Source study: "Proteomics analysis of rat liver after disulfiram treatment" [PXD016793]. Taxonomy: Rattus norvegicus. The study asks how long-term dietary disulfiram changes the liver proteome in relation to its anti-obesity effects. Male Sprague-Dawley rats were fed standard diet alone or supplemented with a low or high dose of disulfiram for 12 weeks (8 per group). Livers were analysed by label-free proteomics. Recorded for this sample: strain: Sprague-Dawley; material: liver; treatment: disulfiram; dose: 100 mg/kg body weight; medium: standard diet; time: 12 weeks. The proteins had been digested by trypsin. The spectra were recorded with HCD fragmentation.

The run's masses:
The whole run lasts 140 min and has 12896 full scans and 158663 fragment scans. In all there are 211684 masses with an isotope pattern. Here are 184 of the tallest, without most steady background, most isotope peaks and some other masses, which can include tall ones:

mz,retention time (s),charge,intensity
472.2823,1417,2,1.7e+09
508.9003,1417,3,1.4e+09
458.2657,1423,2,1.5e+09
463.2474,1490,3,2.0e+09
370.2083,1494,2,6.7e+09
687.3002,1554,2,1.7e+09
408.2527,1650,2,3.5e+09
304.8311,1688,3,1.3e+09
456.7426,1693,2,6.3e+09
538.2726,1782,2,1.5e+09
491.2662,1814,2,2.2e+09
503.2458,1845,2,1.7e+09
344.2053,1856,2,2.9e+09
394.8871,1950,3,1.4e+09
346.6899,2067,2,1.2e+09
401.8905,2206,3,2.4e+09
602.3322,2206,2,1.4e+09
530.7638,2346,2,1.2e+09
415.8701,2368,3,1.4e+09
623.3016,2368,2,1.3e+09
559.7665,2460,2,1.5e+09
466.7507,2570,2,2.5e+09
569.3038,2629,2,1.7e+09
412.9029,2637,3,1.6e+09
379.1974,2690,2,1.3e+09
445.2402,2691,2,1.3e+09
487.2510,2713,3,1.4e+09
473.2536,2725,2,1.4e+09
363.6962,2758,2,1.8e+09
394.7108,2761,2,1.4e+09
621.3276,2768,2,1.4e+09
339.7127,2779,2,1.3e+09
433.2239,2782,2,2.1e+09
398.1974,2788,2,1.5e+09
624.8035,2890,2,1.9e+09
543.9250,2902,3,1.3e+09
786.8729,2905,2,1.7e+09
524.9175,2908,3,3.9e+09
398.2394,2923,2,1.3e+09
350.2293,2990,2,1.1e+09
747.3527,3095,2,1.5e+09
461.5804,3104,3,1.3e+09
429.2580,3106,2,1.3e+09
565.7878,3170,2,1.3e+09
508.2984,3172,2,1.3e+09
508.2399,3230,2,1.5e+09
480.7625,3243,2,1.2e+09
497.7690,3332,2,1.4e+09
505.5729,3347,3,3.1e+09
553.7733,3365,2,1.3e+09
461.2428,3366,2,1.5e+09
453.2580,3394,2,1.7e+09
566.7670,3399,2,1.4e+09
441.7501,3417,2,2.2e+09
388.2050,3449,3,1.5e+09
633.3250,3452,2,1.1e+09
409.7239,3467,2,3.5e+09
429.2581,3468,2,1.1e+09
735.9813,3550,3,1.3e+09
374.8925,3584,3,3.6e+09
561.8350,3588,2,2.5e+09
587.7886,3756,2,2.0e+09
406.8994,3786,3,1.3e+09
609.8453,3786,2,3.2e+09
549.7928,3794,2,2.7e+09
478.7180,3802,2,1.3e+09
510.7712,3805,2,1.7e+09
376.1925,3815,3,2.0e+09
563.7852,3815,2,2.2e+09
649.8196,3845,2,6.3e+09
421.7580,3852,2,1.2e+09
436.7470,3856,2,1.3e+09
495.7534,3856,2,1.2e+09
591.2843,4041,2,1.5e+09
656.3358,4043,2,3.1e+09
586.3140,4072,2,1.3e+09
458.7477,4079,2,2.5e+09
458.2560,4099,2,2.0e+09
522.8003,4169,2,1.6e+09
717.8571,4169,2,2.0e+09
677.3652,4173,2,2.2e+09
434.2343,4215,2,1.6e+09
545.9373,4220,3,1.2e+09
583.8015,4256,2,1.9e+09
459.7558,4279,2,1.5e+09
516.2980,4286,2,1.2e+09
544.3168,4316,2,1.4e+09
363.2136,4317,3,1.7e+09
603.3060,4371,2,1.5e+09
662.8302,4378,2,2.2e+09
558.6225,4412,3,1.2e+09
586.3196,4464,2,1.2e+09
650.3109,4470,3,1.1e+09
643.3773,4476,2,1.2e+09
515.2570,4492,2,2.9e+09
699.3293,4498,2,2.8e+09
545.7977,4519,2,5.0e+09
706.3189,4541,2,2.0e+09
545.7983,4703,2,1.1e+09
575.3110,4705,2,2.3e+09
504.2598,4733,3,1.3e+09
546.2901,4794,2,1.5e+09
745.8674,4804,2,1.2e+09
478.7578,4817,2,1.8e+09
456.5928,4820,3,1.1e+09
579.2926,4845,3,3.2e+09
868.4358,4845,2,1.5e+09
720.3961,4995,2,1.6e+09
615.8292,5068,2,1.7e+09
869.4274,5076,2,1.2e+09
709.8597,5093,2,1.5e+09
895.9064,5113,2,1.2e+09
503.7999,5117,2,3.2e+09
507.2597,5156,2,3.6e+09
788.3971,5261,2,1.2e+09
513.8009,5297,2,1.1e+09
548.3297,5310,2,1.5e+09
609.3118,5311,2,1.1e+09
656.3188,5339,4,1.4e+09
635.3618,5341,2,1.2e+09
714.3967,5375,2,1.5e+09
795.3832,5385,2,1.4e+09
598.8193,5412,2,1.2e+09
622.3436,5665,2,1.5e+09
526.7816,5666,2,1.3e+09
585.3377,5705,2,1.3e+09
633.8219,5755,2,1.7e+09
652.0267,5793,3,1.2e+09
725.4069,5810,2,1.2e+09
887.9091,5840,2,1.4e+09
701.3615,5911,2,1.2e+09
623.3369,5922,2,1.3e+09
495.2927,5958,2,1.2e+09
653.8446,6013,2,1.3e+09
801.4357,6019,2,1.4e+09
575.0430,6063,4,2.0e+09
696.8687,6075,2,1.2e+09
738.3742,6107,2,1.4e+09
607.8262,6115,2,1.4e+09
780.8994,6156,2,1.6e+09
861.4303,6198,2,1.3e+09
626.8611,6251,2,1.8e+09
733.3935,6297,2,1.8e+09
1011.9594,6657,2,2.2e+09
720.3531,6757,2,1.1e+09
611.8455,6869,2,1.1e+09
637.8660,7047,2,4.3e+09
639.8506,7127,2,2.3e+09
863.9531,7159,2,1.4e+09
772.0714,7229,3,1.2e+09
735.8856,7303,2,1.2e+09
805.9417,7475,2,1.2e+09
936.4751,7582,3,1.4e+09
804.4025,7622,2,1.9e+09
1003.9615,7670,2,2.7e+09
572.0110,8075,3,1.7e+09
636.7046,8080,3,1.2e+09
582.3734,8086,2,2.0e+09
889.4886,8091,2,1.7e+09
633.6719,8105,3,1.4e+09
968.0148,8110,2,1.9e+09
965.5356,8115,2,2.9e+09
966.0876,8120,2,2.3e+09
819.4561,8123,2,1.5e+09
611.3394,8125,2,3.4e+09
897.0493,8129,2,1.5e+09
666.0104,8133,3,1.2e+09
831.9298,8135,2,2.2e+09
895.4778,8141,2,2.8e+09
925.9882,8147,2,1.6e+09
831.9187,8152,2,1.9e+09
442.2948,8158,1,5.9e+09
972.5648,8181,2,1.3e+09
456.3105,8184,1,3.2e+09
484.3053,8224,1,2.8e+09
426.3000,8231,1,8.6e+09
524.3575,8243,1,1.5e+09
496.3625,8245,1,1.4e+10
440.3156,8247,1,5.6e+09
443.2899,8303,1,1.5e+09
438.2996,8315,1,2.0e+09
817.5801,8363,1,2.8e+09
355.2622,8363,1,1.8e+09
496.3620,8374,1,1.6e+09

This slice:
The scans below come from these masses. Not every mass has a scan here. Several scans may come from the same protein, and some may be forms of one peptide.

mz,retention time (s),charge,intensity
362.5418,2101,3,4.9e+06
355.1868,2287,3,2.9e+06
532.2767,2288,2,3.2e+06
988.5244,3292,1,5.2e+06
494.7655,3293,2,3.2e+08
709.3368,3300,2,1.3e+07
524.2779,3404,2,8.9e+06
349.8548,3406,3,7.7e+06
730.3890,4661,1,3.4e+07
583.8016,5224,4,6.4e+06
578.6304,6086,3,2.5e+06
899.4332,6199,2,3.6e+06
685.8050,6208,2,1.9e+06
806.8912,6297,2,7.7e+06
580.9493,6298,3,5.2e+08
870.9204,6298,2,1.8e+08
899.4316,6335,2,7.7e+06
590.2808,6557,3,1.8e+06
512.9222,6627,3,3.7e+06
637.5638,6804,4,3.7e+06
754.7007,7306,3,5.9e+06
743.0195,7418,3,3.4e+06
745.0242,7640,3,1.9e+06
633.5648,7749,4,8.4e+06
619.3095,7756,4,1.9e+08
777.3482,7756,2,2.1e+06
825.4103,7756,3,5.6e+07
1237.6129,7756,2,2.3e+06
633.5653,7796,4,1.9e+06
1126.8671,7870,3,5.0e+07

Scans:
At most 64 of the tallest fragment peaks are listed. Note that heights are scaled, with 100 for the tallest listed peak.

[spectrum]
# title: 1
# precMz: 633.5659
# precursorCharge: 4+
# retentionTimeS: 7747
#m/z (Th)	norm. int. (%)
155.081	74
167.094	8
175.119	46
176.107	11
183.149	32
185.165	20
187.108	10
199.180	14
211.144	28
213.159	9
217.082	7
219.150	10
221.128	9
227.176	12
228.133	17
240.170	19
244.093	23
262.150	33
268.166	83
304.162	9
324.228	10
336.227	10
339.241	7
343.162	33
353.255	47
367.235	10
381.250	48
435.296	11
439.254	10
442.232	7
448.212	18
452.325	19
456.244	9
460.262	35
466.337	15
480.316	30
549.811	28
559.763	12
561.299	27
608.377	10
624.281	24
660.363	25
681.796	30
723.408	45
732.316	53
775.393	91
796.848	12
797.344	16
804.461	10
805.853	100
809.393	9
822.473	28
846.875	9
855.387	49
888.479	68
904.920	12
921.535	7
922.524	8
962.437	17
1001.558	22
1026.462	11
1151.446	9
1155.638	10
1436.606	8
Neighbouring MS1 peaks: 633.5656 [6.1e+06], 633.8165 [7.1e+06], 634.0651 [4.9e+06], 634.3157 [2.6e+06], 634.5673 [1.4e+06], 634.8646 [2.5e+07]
Plausible peptides:
#1 GPLLVQDVVFTDEMAH[+57.0215]FDRER (fair, 65%)
#2 something unlisted (speculative, 35%)
Assigned peaks:
- 175.119: y(1)
- 304.162: y(2)
- 460.262: y(3)
- 559.763: y(8)^2
- 624.281: y(9)^2
- 681.796: y(10)^2
- 732.316: y(11)^2
- 805.853: y(12)^2
- 855.387: y(13)^2
- 904.920: y(14)^2
- 962.437: y(15)^2
- 1026.462: y(16)^2
- 155.081: b(2)
- 268.166: b(3)
- 381.250: b(4)
- 480.316: b(5)
- 608.377: b(6)
- 723.408: b(7)
- 822.473: b(8)
- 921.535: b(9)
- 796.848: y(12)-18^2
- 797.344: y(12)-17^2
- 846.875: y(13)-17^2
- 804.461: b(8)-18
- 240.170: a(3)
- 353.255: a(4)
- 452.325: a(5)
- 183.149: int PL-28
- 185.165: int LV-28
- 199.180: int LL-28
- 211.144: int PL
- 213.159: int LV
- 217.082: int TD
- 227.176: int LL
- 228.133: int VQ
- 244.093: int QD
- 324.228: int PLL
- 343.162: int VQD
- 442.232: int VQDV
- 456.244: int LVQD

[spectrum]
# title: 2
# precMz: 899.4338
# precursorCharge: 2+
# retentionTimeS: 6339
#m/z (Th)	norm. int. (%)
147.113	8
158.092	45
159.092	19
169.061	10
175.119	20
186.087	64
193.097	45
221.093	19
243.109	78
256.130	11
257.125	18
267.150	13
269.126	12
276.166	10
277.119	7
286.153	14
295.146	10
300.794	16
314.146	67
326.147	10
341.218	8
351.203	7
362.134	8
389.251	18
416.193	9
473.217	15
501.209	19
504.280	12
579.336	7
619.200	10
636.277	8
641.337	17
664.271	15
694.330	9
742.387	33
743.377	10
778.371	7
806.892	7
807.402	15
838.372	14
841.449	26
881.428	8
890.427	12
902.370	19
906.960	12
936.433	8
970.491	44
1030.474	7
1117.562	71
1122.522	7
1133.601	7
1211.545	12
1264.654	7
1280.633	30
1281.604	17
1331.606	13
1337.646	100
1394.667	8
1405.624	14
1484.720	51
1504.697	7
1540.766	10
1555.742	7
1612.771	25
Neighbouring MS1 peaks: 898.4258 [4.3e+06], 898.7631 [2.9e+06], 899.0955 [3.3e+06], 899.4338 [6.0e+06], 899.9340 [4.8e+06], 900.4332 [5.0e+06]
Plausible peptides:
#1 [+57.0215]-GAGAFGYFEVTHDITR (fair, 70%)
#2 something unlisted (speculative, 30%)
Assigned peaks:
- 175.119: y(1)
- 276.166: y(2)
- 389.251: y(3)
- 504.280: y(4)
- 641.337: y(5)
- 742.387: y(6)
- 841.449: y(7)
- 970.491: y(8)
- 1117.562: y(9)
- 1280.633: y(10)
- 1337.646: y(11)
- 1484.720: y(12)
- 1555.742: y(13)
- 778.371: y(13)^2
- 1612.771: y(14)
- 806.892: y(14)^2
- 186.087: b(2)
- 243.109: b(3)
- 314.146: b(4)
- 1504.697: b(14)-18
- 158.092: a(2)
- 286.153: a(4)
- 890.427: precursor-18^2
- 193.097: int GY-28
- 221.093: int GY
- 277.119: int FE

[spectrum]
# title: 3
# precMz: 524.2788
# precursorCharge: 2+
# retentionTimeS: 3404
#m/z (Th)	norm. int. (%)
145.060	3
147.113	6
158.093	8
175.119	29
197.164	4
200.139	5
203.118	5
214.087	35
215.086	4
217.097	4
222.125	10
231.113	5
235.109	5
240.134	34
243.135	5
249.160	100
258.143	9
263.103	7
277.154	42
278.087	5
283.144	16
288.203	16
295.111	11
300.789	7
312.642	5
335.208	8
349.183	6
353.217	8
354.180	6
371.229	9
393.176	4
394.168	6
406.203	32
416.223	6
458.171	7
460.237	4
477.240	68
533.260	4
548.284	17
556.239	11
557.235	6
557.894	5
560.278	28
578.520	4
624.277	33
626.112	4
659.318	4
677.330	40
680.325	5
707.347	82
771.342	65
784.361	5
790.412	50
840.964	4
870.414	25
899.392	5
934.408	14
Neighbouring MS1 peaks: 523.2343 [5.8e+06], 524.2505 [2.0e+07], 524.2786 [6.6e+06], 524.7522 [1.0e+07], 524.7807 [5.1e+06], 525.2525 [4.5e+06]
Plausible peptides:
#1 KELEMEIR (firm, 99%)
Assigned peaks:
- 175.119: y(1)
- 288.203: y(2)
- 548.284: y(4)
- 677.330: y(5)
- 790.412: y(6)
- 460.237: y(7)^2
- 258.143: b(2)
- 371.229: b(3)
- 158.093: y(1)-17
- 659.318: y(5)-18
- 240.134: b(2)-18
- 353.217: b(3)-18
Probable co-eluting peptide: IYFM[+15.9949]AGSSR (2+, m/z 524.25): b(2) 277.154, y(3) 349.183, y(4) 406.203, y(5) 477.240, y(6) 624.277, y(7) 771.342, y(8) 934.408

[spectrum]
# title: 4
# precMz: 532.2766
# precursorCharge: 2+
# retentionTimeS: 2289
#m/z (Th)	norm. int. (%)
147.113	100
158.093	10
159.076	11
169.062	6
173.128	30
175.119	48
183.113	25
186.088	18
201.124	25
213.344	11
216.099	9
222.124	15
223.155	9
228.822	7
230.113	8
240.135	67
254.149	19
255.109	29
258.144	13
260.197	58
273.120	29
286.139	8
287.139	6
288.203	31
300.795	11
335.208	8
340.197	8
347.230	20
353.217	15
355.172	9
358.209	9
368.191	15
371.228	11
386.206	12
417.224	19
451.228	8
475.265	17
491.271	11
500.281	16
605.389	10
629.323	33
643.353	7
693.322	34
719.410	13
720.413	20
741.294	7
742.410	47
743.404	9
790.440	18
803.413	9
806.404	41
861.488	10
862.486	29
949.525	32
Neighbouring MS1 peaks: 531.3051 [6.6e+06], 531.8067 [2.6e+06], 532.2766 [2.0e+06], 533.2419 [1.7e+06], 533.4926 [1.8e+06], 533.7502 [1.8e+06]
Against scan 3, the neutral mass is about 16.00 Da heavier. The peaks in common include that scan's b(2), b(3), y(1) and y(2). Moved by the same mass: scan 3's y(5) to 693.322, y(6) to 806.404.
Plausible peptides:
#1 KELEM[+15.9949]EIR (good, 95%)
Assigned peaks:
- 175.119: y(1)
- 288.203: y(2)
- 693.322: y(5)
- 806.404: y(6)
- 258.144: b(2)
- 371.228: b(3)
- 158.093: y(1)-17
- 500.281: y(4)-64
- 629.323: y(5)-64
- 742.410: y(6)-64
- 240.135: b(2)-18
- 353.217: b(3)-18

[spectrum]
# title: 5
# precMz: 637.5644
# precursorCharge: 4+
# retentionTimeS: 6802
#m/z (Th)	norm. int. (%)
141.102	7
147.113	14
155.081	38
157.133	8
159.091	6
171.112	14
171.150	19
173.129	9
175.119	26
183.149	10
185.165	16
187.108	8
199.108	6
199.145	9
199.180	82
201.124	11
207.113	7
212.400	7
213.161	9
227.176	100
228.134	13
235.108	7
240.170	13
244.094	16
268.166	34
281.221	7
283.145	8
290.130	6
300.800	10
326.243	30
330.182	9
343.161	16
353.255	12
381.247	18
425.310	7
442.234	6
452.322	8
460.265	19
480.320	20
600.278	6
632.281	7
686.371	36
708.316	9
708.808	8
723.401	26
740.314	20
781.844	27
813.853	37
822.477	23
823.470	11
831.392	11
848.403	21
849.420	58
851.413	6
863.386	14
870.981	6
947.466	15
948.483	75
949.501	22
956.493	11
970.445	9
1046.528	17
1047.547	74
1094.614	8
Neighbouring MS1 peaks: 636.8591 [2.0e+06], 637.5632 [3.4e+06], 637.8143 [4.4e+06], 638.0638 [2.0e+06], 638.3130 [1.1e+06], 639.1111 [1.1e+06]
Plausible peptides:
#1 GPLLVQDVVFTDEM[+15.9949]AH[+57.0215]FDRER (fair, 65%)
#2 GPLLVQDVVFTDE[+57.0215]M[+15.9949]AHFDRER (speculative, 5%)
#3 something unlisted (speculative, 30%)
The site of the modification is ambiguous.
Assigned peaks (first sequence):
- 175.119: y(1)
- 460.265: y(3)
- 632.281: y(9)^2
- 740.314: y(11)^2
- 813.853: y(12)^2
- 863.386: y(13)^2
- 970.445: y(15)^2
- 155.081: b(2)
- 268.166: b(3)
- 381.247: b(4)
- 480.320: b(5)
- 723.401: b(7)
- 822.477: b(8)
- 600.278: y(9)-64^2
- 708.316: y(11)-64^2
- 831.392: y(13)-64^2
- 240.170: a(3)
- 353.255: a(4)
- 452.322: a(5)
- 326.243: int LLV
- 343.161: int VQD
- 442.234: int VQDV

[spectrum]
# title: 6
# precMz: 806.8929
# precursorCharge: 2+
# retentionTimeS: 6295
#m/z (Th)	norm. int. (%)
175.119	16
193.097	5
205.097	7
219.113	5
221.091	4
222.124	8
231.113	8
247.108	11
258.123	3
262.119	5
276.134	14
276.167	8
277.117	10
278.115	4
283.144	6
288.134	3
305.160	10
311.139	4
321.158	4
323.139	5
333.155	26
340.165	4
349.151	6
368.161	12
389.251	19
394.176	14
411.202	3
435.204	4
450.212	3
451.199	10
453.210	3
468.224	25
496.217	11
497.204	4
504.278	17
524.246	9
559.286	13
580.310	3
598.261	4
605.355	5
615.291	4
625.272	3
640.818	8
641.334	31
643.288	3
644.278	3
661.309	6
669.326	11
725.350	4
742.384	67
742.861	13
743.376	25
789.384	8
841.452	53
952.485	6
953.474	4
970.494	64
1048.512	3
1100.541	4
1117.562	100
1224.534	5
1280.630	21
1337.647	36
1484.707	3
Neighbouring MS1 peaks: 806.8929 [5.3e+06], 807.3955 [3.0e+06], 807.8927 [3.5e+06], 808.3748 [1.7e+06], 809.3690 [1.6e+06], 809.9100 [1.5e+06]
Plausible peptides:
#1 GAFGYFEVTHDITR (firm, 99%)
Assigned peaks:
- 175.119: y(1)
- 276.167: y(2)
- 389.251: y(3)
- 504.278: y(4)
- 641.334: y(5)
- 742.384: y(6)
- 841.452: y(7)
- 970.494: y(8)
- 1117.562: y(9)
- 559.286: y(9)^2
- 1280.630: y(10)
- 640.818: y(10)^2
- 1337.647: y(11)
- 669.326: y(11)^2
- 1484.707: y(12)
- 742.861: y(12)^2
- 276.134: b(3)
- 333.155: b(4)
- 496.217: b(5)
- 643.288: b(6)
- 1224.534: b(11)
- 952.485: y(8)-18
- 953.474: y(8)-17
- 1100.541: y(9)-17
- 258.123: b(3)-18
- 625.272: b(6)-18
- 305.160: a(4)
- 468.224: a(5)
- 615.291: a(6)
- 193.097: int GY-28
- 205.097: int FG
- 219.113: int AF
- 221.091: int GY
- 277.117: int FE
- 283.144: int YF-28
- 311.139: int YF
- 368.161: int FGY
- 453.210: int VTHD
- 497.204: int GYFE

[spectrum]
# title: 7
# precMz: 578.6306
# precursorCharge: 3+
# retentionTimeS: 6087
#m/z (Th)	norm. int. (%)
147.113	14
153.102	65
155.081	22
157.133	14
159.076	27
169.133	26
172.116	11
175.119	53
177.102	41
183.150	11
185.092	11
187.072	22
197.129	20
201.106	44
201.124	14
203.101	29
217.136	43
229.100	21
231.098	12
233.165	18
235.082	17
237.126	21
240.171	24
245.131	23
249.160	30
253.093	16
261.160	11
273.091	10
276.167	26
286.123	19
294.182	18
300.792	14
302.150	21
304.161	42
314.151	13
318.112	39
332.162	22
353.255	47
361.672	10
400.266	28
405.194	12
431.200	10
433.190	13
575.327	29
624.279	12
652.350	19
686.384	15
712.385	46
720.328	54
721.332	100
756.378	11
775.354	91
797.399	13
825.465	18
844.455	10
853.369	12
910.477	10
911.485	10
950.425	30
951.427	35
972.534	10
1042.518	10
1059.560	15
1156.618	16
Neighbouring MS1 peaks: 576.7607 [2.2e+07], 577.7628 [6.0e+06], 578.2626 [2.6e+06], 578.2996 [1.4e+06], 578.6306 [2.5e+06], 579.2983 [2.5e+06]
Plausible peptides:
#1 DAMLFPSFIHSQK[+57.0215]R (fair, 70%)
#2 something unlisted (speculative, 30%)
Assigned peaks:
- 175.119: y(1)
- 575.327: y(4)
- 712.385: y(5)
- 825.465: y(6)
- 972.534: y(7)
- 1059.560: y(8)
- 1156.618: y(9)
- 652.350: y(10)^2
- 187.072: b(2)
- 318.112: b(3)
- 431.200: b(4)
- 159.076: a(2)

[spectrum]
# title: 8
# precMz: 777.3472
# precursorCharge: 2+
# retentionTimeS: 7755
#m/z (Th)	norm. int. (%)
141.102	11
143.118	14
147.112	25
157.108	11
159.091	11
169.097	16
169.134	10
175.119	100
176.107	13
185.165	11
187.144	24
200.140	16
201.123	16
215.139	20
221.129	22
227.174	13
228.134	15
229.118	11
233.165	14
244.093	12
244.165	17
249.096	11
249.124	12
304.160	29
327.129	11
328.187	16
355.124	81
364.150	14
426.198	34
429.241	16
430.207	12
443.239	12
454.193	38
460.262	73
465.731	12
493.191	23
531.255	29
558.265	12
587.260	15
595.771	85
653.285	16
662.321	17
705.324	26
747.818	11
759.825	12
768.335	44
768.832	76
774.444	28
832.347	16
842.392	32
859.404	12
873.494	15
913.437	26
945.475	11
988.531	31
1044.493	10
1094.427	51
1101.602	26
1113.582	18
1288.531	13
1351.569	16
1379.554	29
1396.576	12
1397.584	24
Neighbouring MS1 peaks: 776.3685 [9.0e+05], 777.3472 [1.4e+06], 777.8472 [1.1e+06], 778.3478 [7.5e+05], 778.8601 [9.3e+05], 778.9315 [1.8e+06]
Plausible peptides:
#1 FTDEMAHFDRER (firm, 99%)
Assigned peaks:
- 175.119: y(1)
- 304.160: y(2)
- 460.262: y(3)
- 430.207: y(6)^2
- 465.731: y(7)^2
- 531.255: y(8)^2
- 595.771: y(9)^2
- 653.285: y(10)^2
- 249.124: b(2)
- 364.150: b(3)
- 493.191: b(4)
- 1094.427: b(9)
- 1379.554: b(11)
- 157.108: y(1)-18
- 443.239: y(3)-17
- 558.265: y(4)-17
- 705.324: y(5)-17
- 842.392: y(6)-17
- 913.437: y(7)-17
- 587.260: y(9)-17^2
- 1288.531: y(10)-17
- 221.129: a(2)
- 1351.569: a(11)
- 768.335: precursor-18^2
- 768.832: precursor-17^2

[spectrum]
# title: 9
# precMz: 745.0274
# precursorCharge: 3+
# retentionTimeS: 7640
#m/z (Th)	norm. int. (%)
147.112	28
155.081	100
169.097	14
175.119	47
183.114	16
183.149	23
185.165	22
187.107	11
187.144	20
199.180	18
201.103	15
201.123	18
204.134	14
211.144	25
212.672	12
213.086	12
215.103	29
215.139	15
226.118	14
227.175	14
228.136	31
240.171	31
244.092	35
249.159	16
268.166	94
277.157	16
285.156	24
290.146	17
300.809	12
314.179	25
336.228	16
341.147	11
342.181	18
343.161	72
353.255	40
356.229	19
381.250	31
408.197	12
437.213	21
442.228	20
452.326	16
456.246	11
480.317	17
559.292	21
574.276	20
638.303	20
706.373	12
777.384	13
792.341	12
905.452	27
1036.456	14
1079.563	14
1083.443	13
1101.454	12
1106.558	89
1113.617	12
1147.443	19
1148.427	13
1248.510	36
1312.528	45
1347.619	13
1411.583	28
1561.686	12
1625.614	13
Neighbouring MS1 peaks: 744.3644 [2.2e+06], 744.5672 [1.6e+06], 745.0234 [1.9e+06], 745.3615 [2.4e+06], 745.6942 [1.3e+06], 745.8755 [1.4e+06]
Plausible peptides:
#1 GPLLVQDVVFT[+27.9949]DEM[+15.9949]AHFDR (good, 85%)
#2 something unlisted (speculative, 15%)
Assigned peaks:
- 175.119: y(1)
- 290.146: y(2)
- 437.213: y(3)
- 574.276: y(4)
- 792.341: y(6)
- 1312.528: y(10)
- 1411.583: y(11)
- 155.081: b(2)
- 268.166: b(3)
- 381.250: b(4)
- 480.317: b(5)
- 1101.454: y(9)-64
- 1147.443: y(9)-18
- 1148.427: y(9)-17
- 1561.686: y(13)-64
- 706.373: b(7)-17
- 240.171: a(3)
- 353.255: a(4)
- 452.326: a(5)
- 343.161: int VQD
- 442.228: int VQDV
- 456.246: int LVQD

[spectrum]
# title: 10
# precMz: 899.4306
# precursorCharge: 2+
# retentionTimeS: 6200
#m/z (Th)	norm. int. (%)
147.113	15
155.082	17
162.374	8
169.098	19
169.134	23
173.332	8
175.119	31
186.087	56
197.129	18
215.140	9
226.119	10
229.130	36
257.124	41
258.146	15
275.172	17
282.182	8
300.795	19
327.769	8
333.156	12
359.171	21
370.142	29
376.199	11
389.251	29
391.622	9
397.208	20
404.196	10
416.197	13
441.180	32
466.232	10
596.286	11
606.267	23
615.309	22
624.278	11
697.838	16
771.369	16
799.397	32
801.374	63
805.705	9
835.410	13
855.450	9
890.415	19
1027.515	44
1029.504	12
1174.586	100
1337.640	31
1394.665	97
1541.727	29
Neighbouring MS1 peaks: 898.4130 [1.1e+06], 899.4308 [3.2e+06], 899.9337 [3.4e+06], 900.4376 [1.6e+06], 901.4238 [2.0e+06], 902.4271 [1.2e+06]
Against scan 6, the neutral mass is about 185.08 Da heavier. Shared peaks include scan 6's y(1) and y(3). Shifted by that mass, divided by the ion's charge: scan 6's y(12)^2 to 835.410 (y(14)^2 here).
Plausible peptides:
#1 GAGAFGYFEVTH[+57.0215]DITR (fair, 70%)
#2 something unlisted (speculative, 30%)
Assigned peaks:
- 175.119: y(1)
- 389.251: y(3)
- 799.397: y(6)
- 1027.515: y(8)
- 1174.586: y(9)
- 1337.640: y(10)
- 1394.665: y(11)
- 697.838: y(11)^2
- 1541.727: y(12)
- 771.369: y(12)^2
- 835.410: y(14)^2
- 186.087: b(3)
- 257.124: b(4)
- 404.196: b(5)
- 624.278: b(7)
- 606.267: b(7)-18
- 229.130: a(4)
- 376.199: a(5)
- 596.286: a(7)
- 890.415: precursor-18^2
- 197.129: int IT-18
- 215.140: int IT
- 333.156: int GAFG

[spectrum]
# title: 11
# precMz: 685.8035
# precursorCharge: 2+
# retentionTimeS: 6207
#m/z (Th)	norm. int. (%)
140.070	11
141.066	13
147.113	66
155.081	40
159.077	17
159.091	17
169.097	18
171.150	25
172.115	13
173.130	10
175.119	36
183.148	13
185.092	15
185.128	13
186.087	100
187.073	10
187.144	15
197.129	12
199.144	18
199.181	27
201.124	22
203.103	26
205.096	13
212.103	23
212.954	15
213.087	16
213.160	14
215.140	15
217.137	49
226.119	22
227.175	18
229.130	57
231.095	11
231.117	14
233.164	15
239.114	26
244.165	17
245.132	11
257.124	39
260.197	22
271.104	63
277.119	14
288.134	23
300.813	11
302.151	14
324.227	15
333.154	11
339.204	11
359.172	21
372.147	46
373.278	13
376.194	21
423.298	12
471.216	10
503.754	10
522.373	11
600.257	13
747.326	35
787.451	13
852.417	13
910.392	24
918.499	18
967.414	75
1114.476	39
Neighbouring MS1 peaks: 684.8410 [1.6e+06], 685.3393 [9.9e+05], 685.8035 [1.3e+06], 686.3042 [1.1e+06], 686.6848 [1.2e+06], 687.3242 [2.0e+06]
Plausible peptides:
#1 GAGAFGYFEVTHD (firm, 99%)
Assigned peaks:
- 271.104: y(2)
- 372.147: y(3)
- 471.216: y(4)
- 600.257: y(5)
- 747.326: y(6)
- 910.392: y(7)
- 967.414: y(8)
- 1114.476: y(9)
- 186.087: b(3)
- 257.124: b(4)
- 239.114: b(4)-18
- 229.130: a(4)
- 333.154: int GAFG

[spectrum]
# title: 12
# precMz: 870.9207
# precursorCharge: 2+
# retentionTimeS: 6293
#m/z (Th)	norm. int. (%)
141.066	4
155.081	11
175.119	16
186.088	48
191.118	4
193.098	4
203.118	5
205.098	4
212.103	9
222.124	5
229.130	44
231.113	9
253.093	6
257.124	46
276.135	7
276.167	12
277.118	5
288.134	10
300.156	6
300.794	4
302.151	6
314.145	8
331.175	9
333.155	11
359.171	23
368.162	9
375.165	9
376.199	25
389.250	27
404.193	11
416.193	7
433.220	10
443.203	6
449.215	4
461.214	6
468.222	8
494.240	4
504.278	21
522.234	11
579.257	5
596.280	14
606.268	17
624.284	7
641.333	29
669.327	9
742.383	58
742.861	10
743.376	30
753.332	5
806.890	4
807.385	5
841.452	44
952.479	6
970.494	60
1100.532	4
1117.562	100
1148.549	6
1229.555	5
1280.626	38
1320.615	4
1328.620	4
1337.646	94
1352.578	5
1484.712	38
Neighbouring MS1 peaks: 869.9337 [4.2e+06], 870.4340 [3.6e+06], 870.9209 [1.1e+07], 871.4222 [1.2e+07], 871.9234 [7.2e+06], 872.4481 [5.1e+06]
Compared with scan 6, the neutral mass is about 128.06 Da heavier. The two peak together, so the shorter may have broken off the longer in the ion source. Recurring here: scan 6's y(7), y(8), y(9), y(10), y(11), y(11)^2, y(12) and y(12)^2. Shifted by that mass: that scan's b(3) to 404.193 (b(5) here), b(4) to 461.214 (b(6) here), b(11) to 1352.578 (b(13) here).
Plausible peptides:
#1 GAGAFGYFEVTHDITR (firm, 99%)
Assigned peaks:
- 175.119: y(1)
- 276.167: y(2)
- 389.250: y(3)
- 504.278: y(4)
- 641.333: y(5)
- 742.383: y(6)
- 841.452: y(7)
- 970.494: y(8)
- 1117.562: y(9)
- 1280.626: y(10)
- 1337.646: y(11)
- 669.327: y(11)^2
- 1484.712: y(12)
- 742.861: y(12)^2
- 806.890: y(14)^2
- 186.088: b(3)
- 257.124: b(4)
- 404.193: b(5)
- 461.214: b(6)
- 1352.578: b(13)
- 952.479: y(8)-18
- 1100.532: y(9)-17
- 1320.615: y(11)-17
- 443.203: b(6)-18
- 606.268: b(7)-18
- 753.332: b(8)-18
- 229.130: a(4)
- 376.199: a(5)
- 433.220: a(6)
- 205.098: int FG
- 253.093: int HD
- 276.135: int GAF
- 277.118: int FE
- 333.155: int GAFG
- 368.162: int FGY
- 807.385: y(14)^2 isotope

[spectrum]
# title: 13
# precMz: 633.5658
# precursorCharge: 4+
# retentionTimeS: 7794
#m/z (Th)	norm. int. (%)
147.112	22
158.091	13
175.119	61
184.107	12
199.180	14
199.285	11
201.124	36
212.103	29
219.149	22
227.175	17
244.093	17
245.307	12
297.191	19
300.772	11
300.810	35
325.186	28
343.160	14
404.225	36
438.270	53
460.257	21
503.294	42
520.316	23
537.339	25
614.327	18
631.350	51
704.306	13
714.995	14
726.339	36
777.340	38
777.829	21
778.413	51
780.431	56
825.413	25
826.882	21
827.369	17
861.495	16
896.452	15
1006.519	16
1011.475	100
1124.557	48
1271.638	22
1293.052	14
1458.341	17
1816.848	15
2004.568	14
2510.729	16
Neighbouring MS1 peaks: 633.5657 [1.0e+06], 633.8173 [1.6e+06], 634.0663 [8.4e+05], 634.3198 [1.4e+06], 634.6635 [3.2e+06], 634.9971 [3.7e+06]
Plausible peptides:
#1 [+57.0215]-GPLLVQDVVFTDEMAHFDRER (tentative, 40%)
#2 something unlisted (tentative, 60%)
Assigned peaks:
- 175.119: y(1)
- 460.257: y(3)
- 777.340: y(12)^2
- 826.882: y(13)^2
- 212.103: b(2)
- 325.186: b(3)
- 438.270: b(4)
- 537.339: b(5)
- 780.431: b(7)
- 158.091: y(1)-17
- 861.495: b(8)-18
- 896.452: b(16)-18^2
- 184.107: a(2)
- 297.191: a(3)
- 343.160: int VQD

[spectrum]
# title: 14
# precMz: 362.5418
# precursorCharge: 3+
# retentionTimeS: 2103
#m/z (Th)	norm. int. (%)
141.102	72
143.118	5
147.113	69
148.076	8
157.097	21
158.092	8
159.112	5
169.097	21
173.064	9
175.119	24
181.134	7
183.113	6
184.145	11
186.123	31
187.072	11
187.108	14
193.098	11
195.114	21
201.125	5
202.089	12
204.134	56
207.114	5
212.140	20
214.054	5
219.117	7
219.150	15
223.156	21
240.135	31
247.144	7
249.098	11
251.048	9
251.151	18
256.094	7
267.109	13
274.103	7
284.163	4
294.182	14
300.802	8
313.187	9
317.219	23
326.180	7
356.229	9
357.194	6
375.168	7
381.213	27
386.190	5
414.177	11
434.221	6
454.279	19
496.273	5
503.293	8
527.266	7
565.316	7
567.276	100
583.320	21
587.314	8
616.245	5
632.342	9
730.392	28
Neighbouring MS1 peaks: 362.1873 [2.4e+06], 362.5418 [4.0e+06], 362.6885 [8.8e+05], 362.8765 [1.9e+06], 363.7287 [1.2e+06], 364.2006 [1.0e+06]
Plausible peptides:
#1 [+57.0215]-AKVFEHIGK (tentative, 50%)
#2 AK[+57.0215]VFEHIGK (speculative, 25%)
#3 something unlisted (speculative, 25%)
The site of the modification is ambiguous.
Assigned peaks (first sequence):
- 147.113: y(1)
- 204.134: y(2)
- 317.219: y(3)
- 159.112: y(3)^2
- 454.279: y(4)
- 583.320: y(5)
- 730.392: y(6)
- 356.229: b(3)
- 503.293: b(4)
- 632.342: b(5)
- 186.123: y(2)-18
- 187.108: y(2)-17
- 565.316: y(5)-18
- 240.135: b(2)-17
- 414.177: int FEH

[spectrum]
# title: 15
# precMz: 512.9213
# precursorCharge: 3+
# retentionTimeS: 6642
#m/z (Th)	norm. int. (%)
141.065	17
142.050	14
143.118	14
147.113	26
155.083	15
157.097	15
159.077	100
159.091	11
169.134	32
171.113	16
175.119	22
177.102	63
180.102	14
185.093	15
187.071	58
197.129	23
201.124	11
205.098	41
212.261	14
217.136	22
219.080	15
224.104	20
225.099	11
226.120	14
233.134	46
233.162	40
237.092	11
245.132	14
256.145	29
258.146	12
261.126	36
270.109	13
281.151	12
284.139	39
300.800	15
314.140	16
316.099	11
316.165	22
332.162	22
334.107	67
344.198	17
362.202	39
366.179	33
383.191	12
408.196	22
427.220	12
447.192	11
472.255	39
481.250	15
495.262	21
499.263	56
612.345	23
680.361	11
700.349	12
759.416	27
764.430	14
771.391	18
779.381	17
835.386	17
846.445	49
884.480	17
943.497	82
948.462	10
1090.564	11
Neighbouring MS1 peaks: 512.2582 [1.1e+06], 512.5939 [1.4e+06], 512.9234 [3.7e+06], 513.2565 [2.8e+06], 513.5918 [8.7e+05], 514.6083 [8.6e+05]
Plausible peptides:
#1 DAM[+15.9949]LFPSFIHSQK (firm, 99%)
Assigned peaks:
- 147.113: y(1)
- 362.202: y(3)
- 499.263: y(4)
- 612.345: y(5)
- 759.416: y(6)
- 846.445: y(7)
- 943.497: y(8)
- 472.255: y(8)^2
- 1090.564: y(9)
- 187.071: b(2)
- 334.107: b(3)
- 447.192: b(4)
- 258.146: y(2)-17
- 344.198: y(3)-18
- 481.250: y(4)-18
- 270.109: b(3)-64
- 316.099: b(3)-18
- 383.191: b(4)-64
- 159.077: a(2)
- 157.097: int PS-28
- 185.093: int PS
- 219.080: int AM[+15.9949]
- 225.099: int HS
- 233.134: int M[+15.9949]L-28
- 261.126: int M[+15.9949]L
- 332.162: int AM[+15.9949]L
- 408.196: int M[+15.9949]LF

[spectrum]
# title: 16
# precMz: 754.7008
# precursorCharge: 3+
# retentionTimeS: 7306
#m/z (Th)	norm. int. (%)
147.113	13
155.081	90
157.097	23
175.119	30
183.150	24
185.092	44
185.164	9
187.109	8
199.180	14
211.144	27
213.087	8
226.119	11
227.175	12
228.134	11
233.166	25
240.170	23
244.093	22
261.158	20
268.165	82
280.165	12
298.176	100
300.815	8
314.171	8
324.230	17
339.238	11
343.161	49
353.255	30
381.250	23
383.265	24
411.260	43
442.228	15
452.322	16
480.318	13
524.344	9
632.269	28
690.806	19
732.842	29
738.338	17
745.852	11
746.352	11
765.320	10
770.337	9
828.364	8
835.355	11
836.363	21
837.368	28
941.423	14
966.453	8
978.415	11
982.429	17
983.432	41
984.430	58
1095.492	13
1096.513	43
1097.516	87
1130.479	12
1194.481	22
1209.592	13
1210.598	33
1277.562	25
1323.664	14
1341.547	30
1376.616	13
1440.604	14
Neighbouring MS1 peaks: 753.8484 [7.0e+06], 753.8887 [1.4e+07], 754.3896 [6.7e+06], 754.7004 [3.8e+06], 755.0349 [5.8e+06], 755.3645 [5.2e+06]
Against scan 9, this peptide measures about 29.02 Da heavier. Shared peaks include scan 9's b(2), b(3), b(4), b(5) and y(1). Moved by the same mass: that scan's y(10) to 1341.547, y(11) to 1440.604.
Plausible peptides:
#1 GPLLVQDVVFTDEM[+15.9949]AH[+57.0215]FDR (tentative, 60%)
#2 GPLLVQDVVFTDE[+57.0215]M[+15.9949]AHFDR (speculative, 5%)
#3 something unlisted (speculative, 35%)
The site of the modification is ambiguous.
Assigned peaks (first sequence):
- 175.119: y(1)
- 978.415: y(7)
- 1194.481: y(9)
- 1341.547: y(10)
- 1440.604: y(11)
- 770.337: y(12)^2
- 941.423: y(15)^2
- 155.081: b(2)
- 268.165: b(3)
- 381.250: b(4)
- 480.318: b(5)
- 1130.479: y(9)-64
- 1376.616: y(11)-64
- 240.170: a(3)
- 353.255: a(4)
- 452.322: a(5)
- 314.171: int DVV
- 324.230: int PLL
- 343.161: int VQD
- 442.228: int VQDV

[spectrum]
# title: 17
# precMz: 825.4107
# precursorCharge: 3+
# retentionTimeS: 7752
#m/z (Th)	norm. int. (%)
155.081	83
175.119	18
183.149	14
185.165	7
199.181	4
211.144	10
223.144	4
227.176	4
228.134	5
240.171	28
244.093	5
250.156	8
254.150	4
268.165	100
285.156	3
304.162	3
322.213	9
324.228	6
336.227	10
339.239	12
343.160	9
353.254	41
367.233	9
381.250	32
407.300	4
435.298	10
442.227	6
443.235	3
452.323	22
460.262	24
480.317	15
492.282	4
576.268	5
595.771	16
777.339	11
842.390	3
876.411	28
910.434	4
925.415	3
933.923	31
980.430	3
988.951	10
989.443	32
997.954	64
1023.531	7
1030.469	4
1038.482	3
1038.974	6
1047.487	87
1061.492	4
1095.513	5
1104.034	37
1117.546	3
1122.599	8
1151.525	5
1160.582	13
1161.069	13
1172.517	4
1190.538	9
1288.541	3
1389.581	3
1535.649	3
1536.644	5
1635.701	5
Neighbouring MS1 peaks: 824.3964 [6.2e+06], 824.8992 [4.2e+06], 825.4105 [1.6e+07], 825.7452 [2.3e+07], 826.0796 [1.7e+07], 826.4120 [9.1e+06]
Against scan 8, the neutral mass is about 920.53 Da heavier. The two peak together, so the shorter may have broken off the longer in the ion source. The peaks in common include scan 8's y(1), y(2), y(3) and y(9)^2.
Plausible peptides:
#1 GPLLVQDVVFTDEMAHFDRER (firm, 99%)
Assigned peaks:
- 175.119: y(1)
- 304.162: y(2)
- 460.262: y(3)
- 1061.492: y(8)
- 1190.538: y(9)
- 595.771: y(9)^2
- 777.339: y(12)^2
- 876.411: y(14)^2
- 933.923: y(15)^2
- 997.954: y(16)^2
- 1047.487: y(17)^2
- 1104.034: y(18)^2
- 1160.582: y(19)^2
- 155.081: b(2)
- 268.165: b(3)
- 381.250: b(4)
- 480.317: b(5)
- 443.235: y(3)-17
- 842.390: y(6)-17
- 1172.517: y(9)-18
- 1288.541: y(10)-17
- 1389.581: y(11)-17
- 1536.644: y(12)-17
- 925.415: y(15)-17^2
- 988.951: y(16)-18^2
- 989.443: y(16)-17^2
- 1038.482: y(17)-18^2
- 1038.974: y(17)-17^2
- 1095.513: y(18)-17^2
- 250.156: b(3)-18
- 240.171: a(3)
- 353.254: a(4)
- 452.323: a(5)
- 183.149: int PL-28
- 199.181: int LL-28
- 211.144: int PL
- 227.176: int LL
- 228.134: int VQ
- 244.093: int QD
- 324.228: int PLL
- 343.160: int VQD
- 442.227: int VQDV

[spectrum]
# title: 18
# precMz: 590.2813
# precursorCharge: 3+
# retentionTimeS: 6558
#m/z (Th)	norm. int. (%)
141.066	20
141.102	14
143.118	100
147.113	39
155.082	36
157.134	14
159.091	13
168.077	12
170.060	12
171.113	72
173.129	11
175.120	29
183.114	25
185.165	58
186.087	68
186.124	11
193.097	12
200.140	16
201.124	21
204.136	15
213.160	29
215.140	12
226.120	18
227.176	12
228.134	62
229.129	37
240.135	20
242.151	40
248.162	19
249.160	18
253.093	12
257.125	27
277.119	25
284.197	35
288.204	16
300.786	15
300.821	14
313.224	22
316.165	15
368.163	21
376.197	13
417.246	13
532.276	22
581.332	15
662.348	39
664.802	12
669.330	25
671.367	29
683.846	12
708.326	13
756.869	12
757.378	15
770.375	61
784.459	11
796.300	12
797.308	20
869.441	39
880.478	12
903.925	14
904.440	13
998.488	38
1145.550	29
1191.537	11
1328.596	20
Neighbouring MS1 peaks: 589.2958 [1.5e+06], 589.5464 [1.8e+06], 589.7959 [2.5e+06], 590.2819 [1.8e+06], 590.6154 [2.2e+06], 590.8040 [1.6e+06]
Compared with scan 12, this peptide measures about 28.00 Da heavier. The peaks in common include that scan's b(3), b(4) and y(1). Shifted by that mass: that scan's y(3) to 417.246, y(4) to 532.276, y(5) to 669.330, y(6) to 770.375, y(7) to 869.441.
Plausible peptides:
#1 GAGAFGYFEVTHDIT[+27.9949]R (good, 85%)
#2 something unlisted (speculative, 15%)
Assigned peaks:
- 175.120: y(1)
- 417.246: y(3)
- 532.276: y(4)
- 669.330: y(5)
- 770.375: y(6)
- 869.441: y(7)
- 998.488: y(8)
- 1145.550: y(9)
- 756.869: y(12)^2
- 186.087: b(3)
- 257.125: b(4)
- 168.077: b(3)-18
- 229.129: a(4)
- 368.163: int FGY

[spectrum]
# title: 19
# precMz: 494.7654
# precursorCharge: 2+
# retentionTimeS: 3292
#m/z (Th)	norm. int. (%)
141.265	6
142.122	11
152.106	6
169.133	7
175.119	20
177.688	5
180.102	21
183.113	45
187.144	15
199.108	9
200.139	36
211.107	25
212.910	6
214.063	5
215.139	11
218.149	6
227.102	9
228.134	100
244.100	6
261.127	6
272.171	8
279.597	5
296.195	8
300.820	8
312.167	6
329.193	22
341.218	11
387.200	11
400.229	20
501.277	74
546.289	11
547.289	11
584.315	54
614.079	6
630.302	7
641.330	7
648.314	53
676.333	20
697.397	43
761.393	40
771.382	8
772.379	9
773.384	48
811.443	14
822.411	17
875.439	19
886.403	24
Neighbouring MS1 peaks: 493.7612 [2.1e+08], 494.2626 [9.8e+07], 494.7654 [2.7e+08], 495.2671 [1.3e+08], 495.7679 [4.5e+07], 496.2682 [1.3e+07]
Plausible peptides:
#1 LNIM[+15.9949]TAGPR (firm, 99%)
Assigned peaks:
- 175.119: y(1)
- 272.171: y(2)
- 329.193: y(3)
- 400.229: y(4)
- 501.277: y(5)
- 648.314: y(6)
- 761.393: y(7)
- 875.439: y(8)
- 228.134: b(2)
- 341.218: b(3)
- 312.167: y(3)-17
- 584.315: y(6)-64
- 630.302: y(6)-18
- 697.397: y(7)-64
- 811.443: y(8)-64
- 211.107: b(2)-17
- 200.139: a(2)
- 261.127: int IM[+15.9949]

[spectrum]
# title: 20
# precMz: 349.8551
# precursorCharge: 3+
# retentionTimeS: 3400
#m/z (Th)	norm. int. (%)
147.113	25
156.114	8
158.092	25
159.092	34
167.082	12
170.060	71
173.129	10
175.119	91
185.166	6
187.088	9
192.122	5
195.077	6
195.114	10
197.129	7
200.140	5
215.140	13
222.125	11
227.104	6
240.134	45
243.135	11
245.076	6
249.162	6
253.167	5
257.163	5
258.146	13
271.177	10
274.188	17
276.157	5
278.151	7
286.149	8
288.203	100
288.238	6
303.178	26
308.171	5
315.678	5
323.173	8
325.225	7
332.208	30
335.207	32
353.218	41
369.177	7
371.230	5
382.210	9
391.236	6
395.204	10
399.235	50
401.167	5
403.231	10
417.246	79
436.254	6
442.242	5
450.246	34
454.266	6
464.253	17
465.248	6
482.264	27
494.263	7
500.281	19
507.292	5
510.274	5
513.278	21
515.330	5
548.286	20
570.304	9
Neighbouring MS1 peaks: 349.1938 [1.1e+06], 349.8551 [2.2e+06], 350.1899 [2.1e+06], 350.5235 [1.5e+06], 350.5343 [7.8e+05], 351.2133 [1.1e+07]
The same neutral mass as scan 3, at another charge and at about the same time. The peaks in common include scan 3's b(2), b(3), y(1), y(2) and y(4).
Plausible peptides:
#1 KELEMEIR (good, 95%)
Assigned peaks:
- 175.119: y(1)
- 288.203: y(2)
- 417.246: y(3)
- 548.286: y(4)
- 258.146: b(2)
- 371.230: b(3)
- 158.092: y(1)-17
- 271.177: y(2)-17
- 399.235: y(3)-18
- 240.134: b(2)-18
- 353.218: b(3)-18
- 482.264: b(4)-18
- 215.140: int EL-28
- 243.135: int EL

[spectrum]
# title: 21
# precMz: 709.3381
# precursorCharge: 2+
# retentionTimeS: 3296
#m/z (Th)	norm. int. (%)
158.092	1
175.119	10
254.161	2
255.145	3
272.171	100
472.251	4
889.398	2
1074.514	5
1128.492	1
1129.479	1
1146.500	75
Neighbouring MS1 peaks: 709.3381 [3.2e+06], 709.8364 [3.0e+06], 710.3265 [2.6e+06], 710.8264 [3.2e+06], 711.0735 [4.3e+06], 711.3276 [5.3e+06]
Plausible peptides:
#1 AGESGSADTVRDPR (tentative, 60%)
#2 something unlisted (tentative, 40%)
Assigned peaks:
- 175.119: y(1)
- 272.171: y(2)
- 1146.500: b(12)
- 158.092: y(1)-17
- 254.161: y(2)-18
- 255.145: y(2)-17
- 1128.492: b(12)-18
- 1129.479: b(12)-17
- 472.251: int DTVR

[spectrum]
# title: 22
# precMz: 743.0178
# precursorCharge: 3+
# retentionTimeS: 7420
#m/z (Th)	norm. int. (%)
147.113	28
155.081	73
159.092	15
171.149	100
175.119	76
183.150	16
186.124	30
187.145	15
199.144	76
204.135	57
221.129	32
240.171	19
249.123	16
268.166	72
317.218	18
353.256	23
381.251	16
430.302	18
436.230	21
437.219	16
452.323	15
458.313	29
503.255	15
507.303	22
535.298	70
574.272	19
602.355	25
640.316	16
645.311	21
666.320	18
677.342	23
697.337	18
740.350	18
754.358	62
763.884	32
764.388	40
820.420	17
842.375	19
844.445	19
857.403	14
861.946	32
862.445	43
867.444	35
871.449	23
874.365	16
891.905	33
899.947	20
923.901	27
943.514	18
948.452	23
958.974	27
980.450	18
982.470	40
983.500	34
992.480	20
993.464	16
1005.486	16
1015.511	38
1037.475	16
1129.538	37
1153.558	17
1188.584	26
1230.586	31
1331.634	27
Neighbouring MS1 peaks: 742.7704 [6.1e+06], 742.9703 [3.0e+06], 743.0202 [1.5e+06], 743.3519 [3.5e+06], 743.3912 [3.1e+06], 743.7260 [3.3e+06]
Relative to scan 9, this peptide measures about 6.03 Da lighter. Recurring here: scan 9's b(2), b(3), b(4), y(1), y(3) and y(4).
Plausible peptides:
#1 GPLLVQDVVFTDEM[+15.9949]AHFDR with a sodium ion in place of a proton (+21.982 Da) (unlocalised) (good, 90%)
Assigned peaks:
- 175.119: y(1)
- 437.219: y(3)
- 574.272: y(4)
- 645.311: y(5)
- 874.365: y(14)^2
- 923.901: y(15)^2
- 980.450: y(16)^2
- 155.081: b(2)
- 268.166: b(3)
- 381.251: b(4)
- 844.445: b(8)
- 943.514: b(9)
- 842.375: y(14)-64^2
- 891.905: y(15)-64^2
- 948.452: y(16)-64^2
- 240.171: a(3)
- 353.256: a(4)

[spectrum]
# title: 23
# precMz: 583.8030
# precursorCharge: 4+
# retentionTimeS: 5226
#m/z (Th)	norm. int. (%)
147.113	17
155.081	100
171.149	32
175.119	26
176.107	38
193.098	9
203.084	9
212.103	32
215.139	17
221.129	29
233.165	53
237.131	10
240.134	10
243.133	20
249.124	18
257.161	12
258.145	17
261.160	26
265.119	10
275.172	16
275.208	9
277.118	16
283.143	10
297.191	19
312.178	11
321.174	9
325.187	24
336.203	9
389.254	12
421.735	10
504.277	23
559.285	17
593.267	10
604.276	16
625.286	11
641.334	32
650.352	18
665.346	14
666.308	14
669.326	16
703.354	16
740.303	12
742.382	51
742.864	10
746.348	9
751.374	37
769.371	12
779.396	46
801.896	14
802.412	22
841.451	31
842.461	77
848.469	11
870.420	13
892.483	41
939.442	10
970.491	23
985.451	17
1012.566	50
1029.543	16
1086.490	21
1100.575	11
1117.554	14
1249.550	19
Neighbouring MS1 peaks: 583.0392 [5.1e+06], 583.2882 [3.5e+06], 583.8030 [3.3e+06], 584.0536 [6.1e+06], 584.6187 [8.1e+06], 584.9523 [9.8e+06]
Relative to scan 12, this peptide measures about 591.36 Da heavier. Recurring here: that scan's y(4), y(5), y(6), y(7), y(8), y(9), y(11)^2 and y(12)^2. Shifted by that mass: that scan's b(4) to 848.469 (b(9) here).
Plausible peptides:
#1 VVHAK[+57.0215]GAGAFGYFEVTHDITR (tentative, 60%)
#2 VVH[+57.0215]AKGAGAFGYFEVTHDITR (speculative, 5%)
#3 something unlisted (speculative, 35%)
The site of the modification is ambiguous.
Assigned peaks (first sequence):
- 175.119: y(1)
- 389.254: y(3)
- 504.277: y(4)
- 641.334: y(5)
- 321.174: y(5)^2
- 742.382: y(6)
- 841.451: y(7)
- 970.491: y(8)
- 1117.554: y(9)
- 559.285: y(9)^2
- 669.326: y(11)^2
- 742.864: y(12)^2
- 336.203: b(3)
- 325.187: b(6)^2
- 848.469: b(9)
- 769.371: y(13)-18^2
- 171.149: a(2)

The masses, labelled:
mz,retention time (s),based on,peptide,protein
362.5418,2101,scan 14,[+57.0215]-AKVFEHIGK (only a guess),"Cat, if the peptide is right"
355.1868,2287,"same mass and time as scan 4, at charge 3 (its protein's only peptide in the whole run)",KELEM[+15.9949]EIR,Iqca1 (rests on one peptide)
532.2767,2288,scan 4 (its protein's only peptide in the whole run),KELEM[+15.9949]EIR,Iqca1 (rests on one peptide)
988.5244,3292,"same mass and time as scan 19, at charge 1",LNIM[+15.9949]TAGPR,Cat
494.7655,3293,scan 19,LNIM[+15.9949]TAGPR,Cat
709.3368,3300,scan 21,AGESGSADTVRDPR (uncertain),"Cat, if the peptide is right"
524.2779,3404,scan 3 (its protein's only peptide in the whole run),KELEMEIR,Iqca1 (rests on one peptide)
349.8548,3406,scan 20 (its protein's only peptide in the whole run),KELEMEIR,Iqca1 (rests on one peptide)
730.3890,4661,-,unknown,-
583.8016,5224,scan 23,VVHAK[+57.0215]GAGAFGYFEVTHDITR (uncertain),"Cat, if the peptide is right"
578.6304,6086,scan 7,DAMLFPSFIHSQK[+57.0215]R (uncertain),"Cat, if the peptide is right"
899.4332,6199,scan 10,GAGAFGYFEVTH[+57.0215]DITR (uncertain),"Cat, if the peptide is right"
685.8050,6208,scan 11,GAGAFGYFEVTHD,Cat
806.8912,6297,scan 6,GAFGYFEVTHDITR,Cat
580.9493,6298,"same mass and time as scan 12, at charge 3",GAGAFGYFEVTHDITR,Cat
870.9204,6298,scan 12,GAGAFGYFEVTHDITR,Cat
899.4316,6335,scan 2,[+57.0215]-GAGAFGYFEVTHDITR (uncertain),"Cat, if the peptide is right"
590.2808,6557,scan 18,GAGAFGYFEVTHDIT[+27.9949]R,Cat
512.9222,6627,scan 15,DAM[+15.9949]LFPSFIHSQK,Cat
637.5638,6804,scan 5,GPLLVQDVVFTDEM[+15.9949]AH[+57.0215]FDRER (uncertain),"Cat, if the peptide is right"
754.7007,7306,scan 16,GPLLVQDVVFTDEM[+15.9949]AH[+57.0215]FDR (uncertain),"Cat, if the peptide is right"
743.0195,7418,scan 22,"GPLLVQDVVFTDEM[+15.9949]AHFDR and a sodium ion in place of a proton (+21.982 Da), position not fixed by the fragments",Cat
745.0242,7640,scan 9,GPLLVQDVVFT[+27.9949]DEM[+15.9949]AHFDR,Cat
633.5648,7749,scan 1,GPLLVQDVVFTDEMAH[+57.0215]FDRER (uncertain),"Cat, if the peptide is right"
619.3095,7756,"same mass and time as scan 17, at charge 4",GPLLVQDVVFTDEMAHFDRER,Cat
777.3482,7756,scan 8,FTDEMAHFDRER,Cat
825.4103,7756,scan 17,GPLLVQDVVFTDEMAHFDRER,Cat
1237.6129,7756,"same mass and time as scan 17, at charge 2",GPLLVQDVVFTDEMAHFDRER,Cat
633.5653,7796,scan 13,[+57.0215]-GPLLVQDVVFTDEMAHFDRER (only a guess),"Cat, if the peptide is right"
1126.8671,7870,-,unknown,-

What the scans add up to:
- Scans 6, 8, 9, 11, 12, 15, 17, 18, 19 and 22: 8 peptides of Catalase (Cat, P04762). These scans cover residues 39-68, 78-93 and 157-169 of its 527 residues. Scans 1, 2, 5, 7, 10, 13, 14, 16, 21 and 23 may belong here too.